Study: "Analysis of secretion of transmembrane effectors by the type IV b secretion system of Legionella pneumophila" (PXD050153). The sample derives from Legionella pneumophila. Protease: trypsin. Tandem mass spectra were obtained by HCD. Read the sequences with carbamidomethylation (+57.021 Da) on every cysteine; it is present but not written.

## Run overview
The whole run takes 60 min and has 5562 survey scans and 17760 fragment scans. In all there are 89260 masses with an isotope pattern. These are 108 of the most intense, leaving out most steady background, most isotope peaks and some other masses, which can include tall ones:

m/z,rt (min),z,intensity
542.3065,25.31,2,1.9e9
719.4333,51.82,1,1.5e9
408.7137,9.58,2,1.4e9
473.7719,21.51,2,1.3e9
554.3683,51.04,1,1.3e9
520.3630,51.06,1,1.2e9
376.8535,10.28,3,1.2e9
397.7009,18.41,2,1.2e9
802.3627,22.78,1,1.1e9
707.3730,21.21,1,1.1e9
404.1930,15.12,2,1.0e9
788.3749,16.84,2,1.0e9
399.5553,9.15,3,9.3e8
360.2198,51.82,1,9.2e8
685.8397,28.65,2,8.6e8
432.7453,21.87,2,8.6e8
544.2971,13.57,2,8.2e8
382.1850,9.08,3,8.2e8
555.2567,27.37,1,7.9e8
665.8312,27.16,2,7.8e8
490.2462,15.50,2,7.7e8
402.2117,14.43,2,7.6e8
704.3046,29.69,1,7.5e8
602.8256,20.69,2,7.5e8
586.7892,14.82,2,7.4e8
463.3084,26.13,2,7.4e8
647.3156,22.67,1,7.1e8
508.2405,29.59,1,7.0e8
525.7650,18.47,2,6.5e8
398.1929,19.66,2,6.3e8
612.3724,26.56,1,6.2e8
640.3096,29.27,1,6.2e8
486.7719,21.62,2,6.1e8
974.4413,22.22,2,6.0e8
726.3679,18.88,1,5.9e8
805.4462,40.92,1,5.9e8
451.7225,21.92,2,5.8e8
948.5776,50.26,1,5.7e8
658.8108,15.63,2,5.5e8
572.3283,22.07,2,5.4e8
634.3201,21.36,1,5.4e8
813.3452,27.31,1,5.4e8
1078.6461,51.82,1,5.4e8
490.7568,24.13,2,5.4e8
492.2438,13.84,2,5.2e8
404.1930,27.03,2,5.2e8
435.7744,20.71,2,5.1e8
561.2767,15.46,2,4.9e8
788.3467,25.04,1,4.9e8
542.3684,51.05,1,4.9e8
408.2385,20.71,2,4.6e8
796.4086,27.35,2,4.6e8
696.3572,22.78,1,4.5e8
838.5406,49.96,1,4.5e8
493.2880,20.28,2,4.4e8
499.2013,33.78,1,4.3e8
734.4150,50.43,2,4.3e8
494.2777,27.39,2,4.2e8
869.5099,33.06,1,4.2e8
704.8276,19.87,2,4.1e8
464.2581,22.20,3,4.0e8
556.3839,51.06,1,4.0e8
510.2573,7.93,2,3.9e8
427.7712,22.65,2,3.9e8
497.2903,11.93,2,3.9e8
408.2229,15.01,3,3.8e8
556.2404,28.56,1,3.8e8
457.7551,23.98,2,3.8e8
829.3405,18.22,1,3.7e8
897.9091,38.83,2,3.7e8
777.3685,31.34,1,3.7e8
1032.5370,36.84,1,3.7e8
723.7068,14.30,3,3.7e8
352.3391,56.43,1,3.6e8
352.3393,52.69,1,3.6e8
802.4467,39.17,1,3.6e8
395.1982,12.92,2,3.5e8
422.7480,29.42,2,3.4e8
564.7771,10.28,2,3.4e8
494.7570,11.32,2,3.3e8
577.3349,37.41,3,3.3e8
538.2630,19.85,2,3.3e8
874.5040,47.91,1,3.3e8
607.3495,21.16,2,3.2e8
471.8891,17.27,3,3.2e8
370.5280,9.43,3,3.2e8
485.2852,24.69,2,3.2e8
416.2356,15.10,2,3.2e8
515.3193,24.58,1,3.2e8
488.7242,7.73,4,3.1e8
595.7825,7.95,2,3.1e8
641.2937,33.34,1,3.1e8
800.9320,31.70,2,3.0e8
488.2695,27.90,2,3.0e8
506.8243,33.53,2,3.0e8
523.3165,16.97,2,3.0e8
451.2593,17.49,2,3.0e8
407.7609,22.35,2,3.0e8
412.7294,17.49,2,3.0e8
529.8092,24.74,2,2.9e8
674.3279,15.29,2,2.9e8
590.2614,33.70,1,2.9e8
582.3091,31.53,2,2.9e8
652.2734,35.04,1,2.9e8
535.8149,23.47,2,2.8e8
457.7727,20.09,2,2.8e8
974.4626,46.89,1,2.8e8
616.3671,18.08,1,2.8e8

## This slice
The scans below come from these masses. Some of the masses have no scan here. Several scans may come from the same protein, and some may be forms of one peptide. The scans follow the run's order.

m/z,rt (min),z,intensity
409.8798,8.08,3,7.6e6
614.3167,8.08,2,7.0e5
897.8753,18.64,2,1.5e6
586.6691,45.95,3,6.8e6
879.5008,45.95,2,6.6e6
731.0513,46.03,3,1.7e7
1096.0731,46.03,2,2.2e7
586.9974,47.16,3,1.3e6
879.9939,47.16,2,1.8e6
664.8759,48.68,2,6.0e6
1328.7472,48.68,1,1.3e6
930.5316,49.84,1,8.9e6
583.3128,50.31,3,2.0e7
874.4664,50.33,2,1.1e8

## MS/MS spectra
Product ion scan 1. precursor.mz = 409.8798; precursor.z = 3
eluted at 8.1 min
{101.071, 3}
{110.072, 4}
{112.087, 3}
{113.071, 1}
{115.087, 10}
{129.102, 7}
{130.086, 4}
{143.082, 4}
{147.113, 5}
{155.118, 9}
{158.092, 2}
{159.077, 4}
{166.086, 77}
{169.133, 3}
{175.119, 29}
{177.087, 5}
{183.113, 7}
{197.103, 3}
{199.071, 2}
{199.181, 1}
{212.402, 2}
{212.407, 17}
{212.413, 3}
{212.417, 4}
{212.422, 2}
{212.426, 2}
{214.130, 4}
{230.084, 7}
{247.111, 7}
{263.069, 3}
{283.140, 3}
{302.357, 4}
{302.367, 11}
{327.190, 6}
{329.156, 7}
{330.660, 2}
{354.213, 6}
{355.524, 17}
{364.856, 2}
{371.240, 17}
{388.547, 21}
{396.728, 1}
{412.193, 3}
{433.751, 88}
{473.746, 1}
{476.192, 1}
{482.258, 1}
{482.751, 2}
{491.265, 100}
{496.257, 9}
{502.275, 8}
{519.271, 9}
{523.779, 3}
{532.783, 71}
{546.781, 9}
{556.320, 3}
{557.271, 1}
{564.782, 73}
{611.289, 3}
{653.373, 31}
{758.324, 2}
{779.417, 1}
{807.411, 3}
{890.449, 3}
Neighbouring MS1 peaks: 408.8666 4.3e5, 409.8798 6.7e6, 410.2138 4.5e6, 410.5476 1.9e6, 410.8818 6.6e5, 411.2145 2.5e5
Fragment matches: 175.119 y1+ +R, 371.240 y3+ +PV, 556.320 y5+ +GQ, 653.373 y6+ +P, 327.190 y6++, 433.751 y8++ +GR, 491.265 y9++ +D, 564.782 y10++ +M(ox), 247.111 b2+ +VM(ox), 158.092 y1-NH3+, 354.213 y3-NH3+, 396.728 y7-NH3++, 482.258 y9-H2O++, 482.751 y9-NH3++, 532.783 y10-CH4SO++, 183.113 b2-CH4SO+, 890.449 b9-CH4SO+, 388.547 parent-CH4SO+++, 214.130 internal-GR, 263.069 internal-M(ox)D, 283.140 internal-PGQ, 329.156 internal-DGR, 476.192 internal-M(ox)DGR, 101.071 immonium Q, 112.087 immonium R-NH3
First choice: VM(ox)DGRPGQPVR
Match probability: 99%

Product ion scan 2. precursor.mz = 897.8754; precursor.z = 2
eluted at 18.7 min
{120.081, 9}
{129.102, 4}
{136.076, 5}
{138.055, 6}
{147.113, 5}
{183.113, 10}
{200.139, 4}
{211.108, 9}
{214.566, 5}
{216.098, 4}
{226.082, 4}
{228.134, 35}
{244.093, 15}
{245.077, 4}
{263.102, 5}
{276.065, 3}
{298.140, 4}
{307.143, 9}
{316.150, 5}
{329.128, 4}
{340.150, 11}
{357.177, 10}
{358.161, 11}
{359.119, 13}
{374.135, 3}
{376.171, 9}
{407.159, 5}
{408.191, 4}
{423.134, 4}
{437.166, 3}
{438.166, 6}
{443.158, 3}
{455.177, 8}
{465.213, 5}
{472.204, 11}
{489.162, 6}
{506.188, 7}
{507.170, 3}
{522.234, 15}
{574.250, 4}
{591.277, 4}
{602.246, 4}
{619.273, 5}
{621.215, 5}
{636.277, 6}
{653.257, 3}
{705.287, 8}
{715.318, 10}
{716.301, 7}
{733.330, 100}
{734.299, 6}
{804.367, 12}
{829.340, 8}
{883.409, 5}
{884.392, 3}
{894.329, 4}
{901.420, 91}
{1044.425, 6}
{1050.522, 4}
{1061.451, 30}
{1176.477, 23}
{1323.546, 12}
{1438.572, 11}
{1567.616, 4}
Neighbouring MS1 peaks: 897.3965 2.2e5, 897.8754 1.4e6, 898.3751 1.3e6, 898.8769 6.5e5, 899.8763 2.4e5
Fragment matches: 147.113 y1+ +K, 307.143 y2+ +C, 408.191 y3+ +T, 465.213 y4+ +G, 522.234 y5+ +G, 636.277 y6+ +N, 733.330 y7+ +P, 804.367 y8+ +A, 901.420 y9+ +P, 1061.451 y10+ +C, 1176.477 y11+ +D, 1323.546 y12+ +F, 1438.572 y13+ +D, 1567.616 y14+ +E, 228.134 b2+ +LN, 357.177 b3+ +E, 472.204 b4+ +D, 619.273 b5+ +F, 734.299 b6+ +D, 894.329 b7+ +C, 129.102 y1-H2O+, 715.318 y7-H2O+, 883.409 y9-H2O+, 884.392 y9-NH3+, 211.108 b2-NH3+, 340.150 b3-NH3+, 455.177 b4-NH3+, 602.246 b5-NH3+, 200.139 a2+, 591.277 a5+, 216.098 internal-GGT, 226.082 internal-NE-H2O, 244.093 internal-NE, 245.077 internal-ED, 263.102 internal-DF, 276.065 internal-DC, 329.128 internal-CPA, 359.119 internal-NED, 423.134 internal-FDC, 506.188 internal-NEDF, 507.170 internal-EDFD, 120.081 immonium F
First choice: LNEDFDCPAPNGGTCK
Match probability: 99%

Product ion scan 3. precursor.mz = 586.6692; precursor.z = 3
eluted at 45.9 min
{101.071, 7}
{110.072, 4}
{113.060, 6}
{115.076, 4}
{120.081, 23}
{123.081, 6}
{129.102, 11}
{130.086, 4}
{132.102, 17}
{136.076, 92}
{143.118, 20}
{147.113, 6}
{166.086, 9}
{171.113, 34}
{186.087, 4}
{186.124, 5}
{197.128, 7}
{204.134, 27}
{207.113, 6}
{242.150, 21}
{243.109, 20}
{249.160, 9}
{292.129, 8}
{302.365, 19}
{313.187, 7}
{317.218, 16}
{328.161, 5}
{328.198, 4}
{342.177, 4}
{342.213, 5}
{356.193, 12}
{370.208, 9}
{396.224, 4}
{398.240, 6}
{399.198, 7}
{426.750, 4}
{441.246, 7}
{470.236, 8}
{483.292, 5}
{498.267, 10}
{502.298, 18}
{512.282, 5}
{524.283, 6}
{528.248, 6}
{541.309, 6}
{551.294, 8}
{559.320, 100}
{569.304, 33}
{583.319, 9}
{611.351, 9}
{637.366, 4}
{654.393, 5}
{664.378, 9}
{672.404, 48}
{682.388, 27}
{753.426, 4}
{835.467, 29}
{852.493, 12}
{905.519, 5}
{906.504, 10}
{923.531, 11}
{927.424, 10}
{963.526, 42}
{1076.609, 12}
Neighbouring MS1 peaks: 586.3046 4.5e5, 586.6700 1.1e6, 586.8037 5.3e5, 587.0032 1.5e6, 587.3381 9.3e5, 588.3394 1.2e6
Fragment matches: 147.113 y1+ +K, 204.134 y2+ +G, 317.218 y3+ +I, 502.298 y5+ +GQ, 559.320 y6+ +G, 672.404 y7+ +L, 835.467 y8+ +Y, 906.504 y9+ +A, 963.526 y10+ +G, 1076.609 y11+ +L, 171.113 b2+ +VA, 242.150 b3+ +A, 313.187 b4+ +A, 370.208 b5+ +G, 441.246 b6+ +A, 498.267 b7+ +G, 569.304 b8+ +A, 682.388 b9+ +L, 852.493 b11+ +LG, 923.531 b12+ +A, 129.102 y1-H2O+, 130.086 y1-NH3+, 186.124 y2-H2O+, 551.294 b8-H2O+, 664.378 b9-H2O+, 905.519 b12-H2O+, 143.118 a2+, 342.213 a5+, 541.309 a8+, 654.393 a9+, 186.087 internal-GQ, 243.109 internal-GGQ, 292.129 internal-GAY, 356.193 internal-LGGQ, 101.071 immonium Q, 136.076 immonium Y
First choice: VAAAGAGALLGAYLGGQIGK
Match probability: 99%

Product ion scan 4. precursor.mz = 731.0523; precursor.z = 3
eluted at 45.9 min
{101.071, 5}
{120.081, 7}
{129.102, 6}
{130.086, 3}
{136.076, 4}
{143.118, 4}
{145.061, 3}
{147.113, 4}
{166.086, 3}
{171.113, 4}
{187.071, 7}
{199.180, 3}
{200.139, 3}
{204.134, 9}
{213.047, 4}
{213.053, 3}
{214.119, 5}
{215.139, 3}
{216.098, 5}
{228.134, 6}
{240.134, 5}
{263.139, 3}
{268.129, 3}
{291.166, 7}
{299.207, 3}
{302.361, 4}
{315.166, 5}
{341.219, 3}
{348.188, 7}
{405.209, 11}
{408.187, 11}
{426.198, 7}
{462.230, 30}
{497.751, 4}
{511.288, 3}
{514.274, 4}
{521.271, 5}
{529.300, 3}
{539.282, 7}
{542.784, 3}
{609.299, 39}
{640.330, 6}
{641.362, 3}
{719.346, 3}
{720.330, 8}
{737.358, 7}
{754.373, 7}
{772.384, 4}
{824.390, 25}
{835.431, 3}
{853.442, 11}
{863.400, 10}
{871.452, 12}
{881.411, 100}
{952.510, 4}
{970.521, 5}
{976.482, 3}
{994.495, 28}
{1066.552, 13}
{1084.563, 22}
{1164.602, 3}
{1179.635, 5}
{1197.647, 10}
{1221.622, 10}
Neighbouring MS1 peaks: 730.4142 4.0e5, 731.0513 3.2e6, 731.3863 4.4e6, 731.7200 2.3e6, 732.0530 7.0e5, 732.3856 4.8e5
Fragment matches: 147.113 y1+ +K, 204.134 y2+ +G, 291.166 y3+ +S, 348.188 y4+ +G, 405.209 y5+ +G, 462.230 y6+ +G, 609.299 y7+ +F, 737.358 y8+ +Q, 824.390 y9+ +S, 881.411 y10+ +G, 994.495 y11+ +L, 497.751 y11++, 1164.602 y13+ +GL, 1221.622 y14+ +G, 187.071 b2+ +EG, 772.384 b9+, 871.452 b10+ +V, 970.521 b11+ +V, 1084.563 b13+ +GG, 1197.647 b14+ +L, 129.102 y1-H2O+, 130.086 y1-NH3+, 166.086 y4-NH3++, 719.346 y8-H2O+, 720.330 y8-NH3+, 863.400 y10-H2O+, 976.482 y11-H2O+, 268.129 b3-H2O+, 426.198 b5-H2O+, 539.282 b6-H2O+, 640.330 b7-H2O+, 754.373 b9-H2O+, 853.442 b10-H2O+, 952.510 b11-H2O+, 1066.552 b13-H2O+, 1179.635 b14-H2O+, 143.118 internal-GL-CO, 145.061 internal-GS, 171.113 internal-GL, 214.119 internal-GVG, 215.139 internal-TI, 216.098 internal-SQ, 228.134 internal-GGL, 315.166 internal-GVGT, 341.219 internal-GGLL, 101.071 immonium Q, 120.081 immonium F
First choice: EGVGTITGGVVGGLLGSQFGGGSGK
Match probability: 99%

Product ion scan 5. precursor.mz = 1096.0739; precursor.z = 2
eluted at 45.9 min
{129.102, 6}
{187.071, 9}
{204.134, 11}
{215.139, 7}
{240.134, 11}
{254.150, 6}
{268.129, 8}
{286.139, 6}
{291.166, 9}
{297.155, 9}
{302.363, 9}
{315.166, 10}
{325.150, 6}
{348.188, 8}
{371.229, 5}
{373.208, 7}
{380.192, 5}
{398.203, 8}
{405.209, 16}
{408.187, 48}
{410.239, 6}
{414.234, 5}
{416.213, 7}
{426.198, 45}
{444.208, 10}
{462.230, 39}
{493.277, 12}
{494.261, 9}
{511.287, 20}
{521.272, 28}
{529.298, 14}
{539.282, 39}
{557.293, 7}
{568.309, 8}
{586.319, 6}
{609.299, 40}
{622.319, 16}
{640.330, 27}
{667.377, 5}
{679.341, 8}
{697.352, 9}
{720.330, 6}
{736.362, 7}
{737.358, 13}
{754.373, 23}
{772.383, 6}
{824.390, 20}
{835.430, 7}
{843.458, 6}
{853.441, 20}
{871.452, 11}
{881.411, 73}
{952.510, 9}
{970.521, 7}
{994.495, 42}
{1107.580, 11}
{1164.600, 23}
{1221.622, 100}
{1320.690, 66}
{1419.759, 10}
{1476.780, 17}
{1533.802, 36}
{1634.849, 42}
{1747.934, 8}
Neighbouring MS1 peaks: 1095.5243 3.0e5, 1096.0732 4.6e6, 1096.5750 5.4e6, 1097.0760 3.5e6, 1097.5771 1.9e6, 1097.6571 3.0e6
Same neutral mass as scan 4, in a different charge state and at about the same time. Shared peaks include that scan's y6+, y7+, y8+, y9+, y10+, y11+, y13+ and y14+.
Fragment matches: 204.134 y2+ +GK, 291.166 y3+ +S, 348.188 y4+ +G, 405.209 y5+ +G, 462.230 y6+ +G, 609.299 y7+ +F, 737.358 y8+ +Q, 824.390 y9+ +S, 881.411 y10+ +G, 994.495 y11+ +L, 1107.580 y12+ +L, 1164.600 y13+ +G, 1221.622 y14+ +G, 1320.690 y15+ +V, 1419.759 y16+ +V, 1476.780 y17+ +G, 1533.802 y18+ +G, 1634.849 y19+ +T, 1747.934 y20+ +I, 187.071 b2+ +EG, 286.139 b3+ +V, 444.208 b5+ +GT, 557.293 b6+ +I, 772.383 b9+ +TGG, 871.452 b10+ +V, 970.521 b11+ +V, 129.102 y1-H2O+, 720.330 y8-NH3+, 268.129 b3-H2O+, 325.150 b4-H2O+, 426.198 b5-H2O+, 539.282 b6-H2O+, 640.330 b7-H2O+, 697.352 b8-H2O+, 754.373 b9-H2O+, 853.441 b10-H2O+, 952.510 b11-H2O+, 416.213 a5+, 529.298 a6+, 843.458 a10+, 215.139 internal-TI, 315.166 internal-GVGT, 371.229 internal-VGTI, 373.208 internal-GTIT
First choice: EGVGTITGGVVGGLLGSQFGGGSGK
Match probability: 99%

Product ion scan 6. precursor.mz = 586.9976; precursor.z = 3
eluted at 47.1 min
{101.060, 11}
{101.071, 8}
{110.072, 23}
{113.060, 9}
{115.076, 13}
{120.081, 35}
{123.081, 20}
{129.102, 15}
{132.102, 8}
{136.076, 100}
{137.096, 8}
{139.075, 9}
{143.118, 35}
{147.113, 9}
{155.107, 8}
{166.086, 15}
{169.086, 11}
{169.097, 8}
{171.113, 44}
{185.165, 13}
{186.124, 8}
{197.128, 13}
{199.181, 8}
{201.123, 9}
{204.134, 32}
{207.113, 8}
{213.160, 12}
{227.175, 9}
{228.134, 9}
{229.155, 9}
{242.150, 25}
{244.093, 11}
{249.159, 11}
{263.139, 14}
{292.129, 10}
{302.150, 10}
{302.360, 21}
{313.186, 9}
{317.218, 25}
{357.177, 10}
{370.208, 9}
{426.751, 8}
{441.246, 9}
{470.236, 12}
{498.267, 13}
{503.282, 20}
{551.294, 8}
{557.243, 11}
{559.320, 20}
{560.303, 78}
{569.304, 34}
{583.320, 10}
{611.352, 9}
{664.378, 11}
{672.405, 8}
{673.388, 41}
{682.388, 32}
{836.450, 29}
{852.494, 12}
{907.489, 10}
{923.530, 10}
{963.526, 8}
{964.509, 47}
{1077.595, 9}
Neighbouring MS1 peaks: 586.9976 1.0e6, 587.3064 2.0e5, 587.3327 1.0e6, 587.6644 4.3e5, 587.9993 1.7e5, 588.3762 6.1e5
Against scan 3, this peptide measures about 0.99 Da heavier. Recurring here: that scan's b7+, b8+, b9+, b11+, b12+, y1+, y2+ and y3+. Moved by the same mass: that scan's y5+ to 503.282, y6+ to 560.303, y7+ to 673.388, y8+ to 836.450, y9+ to 907.489.
Fragment matches: 147.113 y1+ +K, 204.134 y2+ +G, 317.218 y3+ +I, 503.282 y5+ +GQ(deam), 560.303 y6+ +G, 673.388 y7+ +L, 836.450 y8+ +Y, 907.489 y9+ +A, 964.509 y10+ +G, 1077.595 y11+ +L, 171.113 b2+ +VA, 242.150 b3+ +A, 313.186 b4+ +A, 370.208 b5+ +G, 441.246 b6+ +A, 498.267 b7+ +G, 569.304 b8+ +A, 682.388 b9+ +L, 852.494 b11+ +LG, 923.530 b12+ +A, 129.102 y1-H2O+, 186.124 y2-H2O+, 551.294 b8-H2O+, 664.378 b9-H2O+, 143.118 a2+, 199.181 internal-LL-CO, 227.175 internal-LL, 228.134 internal-LGG, 244.093 internal-GGQ(deam), 292.129 internal-GAY, 357.177 internal-LGGQ(deam), 136.076 immonium Y
First choice: VAAAGAGALLGAYLGGQ(deam)IGK
Match probability: 95%

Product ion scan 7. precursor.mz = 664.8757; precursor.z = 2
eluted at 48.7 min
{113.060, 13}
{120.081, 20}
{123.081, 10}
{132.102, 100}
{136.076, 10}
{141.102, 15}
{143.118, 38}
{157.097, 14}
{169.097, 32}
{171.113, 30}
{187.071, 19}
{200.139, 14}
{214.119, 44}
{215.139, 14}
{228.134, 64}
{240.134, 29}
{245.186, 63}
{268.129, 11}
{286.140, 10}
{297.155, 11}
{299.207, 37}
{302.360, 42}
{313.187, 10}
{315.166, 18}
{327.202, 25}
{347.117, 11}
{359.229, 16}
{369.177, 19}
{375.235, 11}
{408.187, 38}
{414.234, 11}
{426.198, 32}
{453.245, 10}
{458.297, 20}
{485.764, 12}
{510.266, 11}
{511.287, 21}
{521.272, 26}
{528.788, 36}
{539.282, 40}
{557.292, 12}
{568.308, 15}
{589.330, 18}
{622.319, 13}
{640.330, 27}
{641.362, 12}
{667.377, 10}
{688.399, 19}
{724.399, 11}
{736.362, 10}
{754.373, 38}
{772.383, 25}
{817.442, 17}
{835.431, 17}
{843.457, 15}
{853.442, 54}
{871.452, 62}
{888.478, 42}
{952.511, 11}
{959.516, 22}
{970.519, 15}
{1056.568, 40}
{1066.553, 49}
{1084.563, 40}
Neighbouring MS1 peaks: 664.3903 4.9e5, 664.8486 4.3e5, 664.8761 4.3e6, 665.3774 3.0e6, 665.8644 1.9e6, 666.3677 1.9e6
Against scan 5, this peptide measures about 862.40 Da lighter. The peaks in common include scan 5's b2+, b3+, b6+, b9+, b10+ and b11+. Shifted by that mass: that scan's y11+ to 132.102 (y1+ here), y12+ to 245.186 (y2+ here), y14+ to 359.229 (y4+ here), y15+ to 458.297 (y5+ here).
Fragment matches: 132.102 y1+ +L, 245.186 y2+ +L, 359.229 y4+ +GG, 458.297 y5+ +V, 187.071 b2+ +EG, 286.140 b3+ +V, 557.292 b6+ +GTI, 772.383 b9+ +TGG, 871.452 b10+ +V, 970.519 b11+ +V, 1084.563 b13+ +GG, 268.129 b3-H2O+, 426.198 b5-H2O+, 539.282 b6-H2O+, 640.330 b7-H2O+, 754.373 b9-H2O+, 853.442 b10-H2O+, 952.511 b11-H2O+, 1066.553 b13-H2O+, 843.457 a10+, 1056.568 a13+, 143.118 internal-GL-CO, 157.097 internal-GV, 171.113 internal-GL, 214.119 internal-GVG, 215.139 internal-TI, 228.134 internal-GGL, 313.187 internal-GGVV, 315.166 internal-GVGT, 327.202 internal-VGGL
First choice: EGVGTITGGVVGGLL
Match probability: 99%

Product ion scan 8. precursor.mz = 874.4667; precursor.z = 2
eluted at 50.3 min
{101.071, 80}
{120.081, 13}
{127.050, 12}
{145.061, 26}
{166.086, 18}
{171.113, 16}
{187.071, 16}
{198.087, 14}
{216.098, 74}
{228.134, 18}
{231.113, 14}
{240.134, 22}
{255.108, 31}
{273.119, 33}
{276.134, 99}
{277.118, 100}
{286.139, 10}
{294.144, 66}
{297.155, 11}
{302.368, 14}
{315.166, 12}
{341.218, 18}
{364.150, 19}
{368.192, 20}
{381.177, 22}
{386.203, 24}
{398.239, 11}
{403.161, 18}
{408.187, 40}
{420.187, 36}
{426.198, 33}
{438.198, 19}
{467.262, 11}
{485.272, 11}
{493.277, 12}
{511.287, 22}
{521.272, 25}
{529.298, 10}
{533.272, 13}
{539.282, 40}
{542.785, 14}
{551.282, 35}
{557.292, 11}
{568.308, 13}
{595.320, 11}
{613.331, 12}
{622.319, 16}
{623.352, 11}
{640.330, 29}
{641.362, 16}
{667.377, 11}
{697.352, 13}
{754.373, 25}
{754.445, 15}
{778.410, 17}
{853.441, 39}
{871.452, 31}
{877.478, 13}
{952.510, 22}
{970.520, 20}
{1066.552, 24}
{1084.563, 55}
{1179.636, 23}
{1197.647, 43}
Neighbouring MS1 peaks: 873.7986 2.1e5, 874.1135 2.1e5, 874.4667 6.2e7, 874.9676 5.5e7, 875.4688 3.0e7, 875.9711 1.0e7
Compared with scan 7, the neutral mass is about 419.18 Da heavier. Recurring here: scan 7's b2+, b3+, b6+, b10+, b11+ and b13+. Moved by the same mass: scan 7's y1+ to 551.282 (y5+ here), y4+ to 778.410 (y8+ here), y5+ to 877.478 (y9+ here).
Fragment matches: 166.086 y1+ +F, 294.144 y2+ +Q, 381.177 y3+ +S, 438.198 y4+ +G, 551.282 y5+ +L, 778.410 y8+ +GGL, 877.478 y9+ +V, 187.071 b2+ +EG, 286.139 b3+ +V, 557.292 b6+ +GTI, 871.452 b10+, 970.520 b11+ +V, 1084.563 b13+ +GG, 1197.647 b14+ +L, 276.134 y2-H2O+, 277.118 y2-NH3+, 364.150 y3-NH3+, 420.187 y4-H2O+, 533.272 y5-H2O+, 426.198 b5-H2O+, 539.282 b6-H2O+, 640.330 b7-H2O+, 697.352 b8-H2O+, 754.373 b9-H2O+, 853.441 b10-H2O+, 952.510 b11-H2O+, 1066.552 b13-H2O+, 1179.636 b14-H2O+, 529.298 a6+, 127.050 internal-GS-H2O, 145.061 internal-GS, 171.113 internal-GL, 198.087 internal-SQ-H2O, 216.098 internal-SQ, 228.134 internal-GGL, 255.108 internal-GSQ-H2O, 273.119 internal-GSQ, 315.166 internal-GVGT, 341.218 internal-GGLL, 386.203 internal-LGSQ, 101.071 immonium Q, 120.081 immonium F
First choice: EGVGTITGGVVGGLLGSQF
Match probability: 99%

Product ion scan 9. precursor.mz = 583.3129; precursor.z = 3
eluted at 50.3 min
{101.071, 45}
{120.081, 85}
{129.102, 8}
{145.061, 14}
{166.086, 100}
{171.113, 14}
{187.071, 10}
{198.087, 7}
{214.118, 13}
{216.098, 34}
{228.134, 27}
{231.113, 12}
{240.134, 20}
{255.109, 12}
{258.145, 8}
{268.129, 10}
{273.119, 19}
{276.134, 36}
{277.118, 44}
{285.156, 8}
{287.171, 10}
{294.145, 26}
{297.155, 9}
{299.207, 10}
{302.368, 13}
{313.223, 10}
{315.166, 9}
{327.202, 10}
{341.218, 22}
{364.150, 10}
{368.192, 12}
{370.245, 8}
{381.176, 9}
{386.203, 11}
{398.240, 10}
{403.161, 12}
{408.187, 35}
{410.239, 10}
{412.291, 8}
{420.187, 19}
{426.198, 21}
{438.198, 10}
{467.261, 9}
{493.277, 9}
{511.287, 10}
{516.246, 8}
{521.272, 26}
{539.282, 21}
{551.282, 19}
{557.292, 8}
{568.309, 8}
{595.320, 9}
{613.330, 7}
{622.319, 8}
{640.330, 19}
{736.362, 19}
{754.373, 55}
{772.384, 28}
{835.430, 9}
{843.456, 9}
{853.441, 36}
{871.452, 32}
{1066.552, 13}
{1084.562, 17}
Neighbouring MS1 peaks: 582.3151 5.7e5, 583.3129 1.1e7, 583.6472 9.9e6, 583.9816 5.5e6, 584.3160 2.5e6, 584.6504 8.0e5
The same neutral mass as scan 8, at another charge and at about the same time. The peaks in common include scan 8's b6+, b10+, b13+, y1+, y2+, y3+, y4+ and y5+.
Fragment matches: 166.086 y1+ +F, 294.145 y2+ +Q, 381.176 y3+ +S, 438.198 y4+ +G, 551.282 y5+ +L, 187.071 b2+ +EG, 557.292 b6+, 772.384 b9+ +TGG, 871.452 b10+ +V, 1084.562 b13+ +VGG, 276.134 y2-H2O+, 277.118 y2-NH3+, 364.150 y3-NH3+, 420.187 y4-H2O+, 268.129 b3-H2O+, 426.198 b5-H2O+, 539.282 b6-H2O+, 640.330 b7-H2O+, 754.373 b9-H2O+, 853.441 b10-H2O+, 1066.552 b13-H2O+, 258.145 a3+, 843.456 a10+, 145.061 internal-GS, 171.113 internal-GL, 198.087 internal-SQ-H2O, 214.118 internal-GVG, 216.098 internal-SQ, 228.134 internal-GGL, 255.109 internal-GSQ-H2O, 273.119 internal-GSQ, 315.166 internal-GVGT, 327.202 internal-VGGL, 341.218 internal-GGLL, 386.203 internal-LGSQ, 101.071 immonium Q, 120.081 immonium F
First choice: EGVGTITGGVVGGLLGSQF
Match probability: 99%

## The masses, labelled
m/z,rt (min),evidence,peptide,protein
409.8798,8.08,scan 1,VM(ox)DGRPGQPVR,traV
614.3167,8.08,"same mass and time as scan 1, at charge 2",VM(ox)DGRPGQPVR,traV
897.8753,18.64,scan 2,LNEDFDCPAPNGGTCK,traV
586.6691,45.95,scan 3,VAAAGAGALLGAYLGGQIGK,Glycine zipper 2TM domain-containing protein (A0A2S6F1K9)
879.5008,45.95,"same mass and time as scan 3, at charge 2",VAAAGAGALLGAYLGGQIGK,Glycine zipper 2TM domain-containing protein (A0A2S6F1K9)
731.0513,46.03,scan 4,EGVGTITGGVVGGLLGSQFGGGSGK,Glycine zipper 2TM domain-containing protein (A0A2S6F1K9)
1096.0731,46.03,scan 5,EGVGTITGGVVGGLLGSQFGGGSGK,Glycine zipper 2TM domain-containing protein (A0A2S6F1K9)
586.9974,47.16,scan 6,VAAAGAGALLGAYLGGQ(deam)IGK,Glycine zipper 2TM domain-containing protein (A0A2S6F1K9)
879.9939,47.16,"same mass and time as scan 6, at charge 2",VAAAGAGALLGAYLGGQ(deam)IGK,Glycine zipper 2TM domain-containing protein (A0A2S6F1K9)
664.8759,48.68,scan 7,EGVGTITGGVVGGLL,Glycine zipper 2TM domain-containing protein (A0A2S6F1K9)
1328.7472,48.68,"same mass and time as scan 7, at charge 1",EGVGTITGGVVGGLL,Glycine zipper 2TM domain-containing protein (A0A2S6F1K9)
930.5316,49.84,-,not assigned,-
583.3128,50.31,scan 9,EGVGTITGGVVGGLLGSQF,Glycine zipper 2TM domain-containing protein (A0A2S6F1K9)
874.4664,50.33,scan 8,EGVGTITGGVVGGLLGSQF,Glycine zipper 2TM domain-containing protein (A0A2S6F1K9)

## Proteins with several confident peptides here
- Scans 1 and 2: 2 peptides of Type IV conjugative transfer system lipoprotein TraV (traV, A0A133WX68). These scans cover residues 21-36 and 62-72 of its 116 residues.
- Scans 3, 4, 5, 6, 7, 8 and 9: 4 peptides of Glycine zipper 2TM domain-containing protein (C3928_04420, A0A2S6F1K9). These scans cover residues 24-68 of its 149 residues.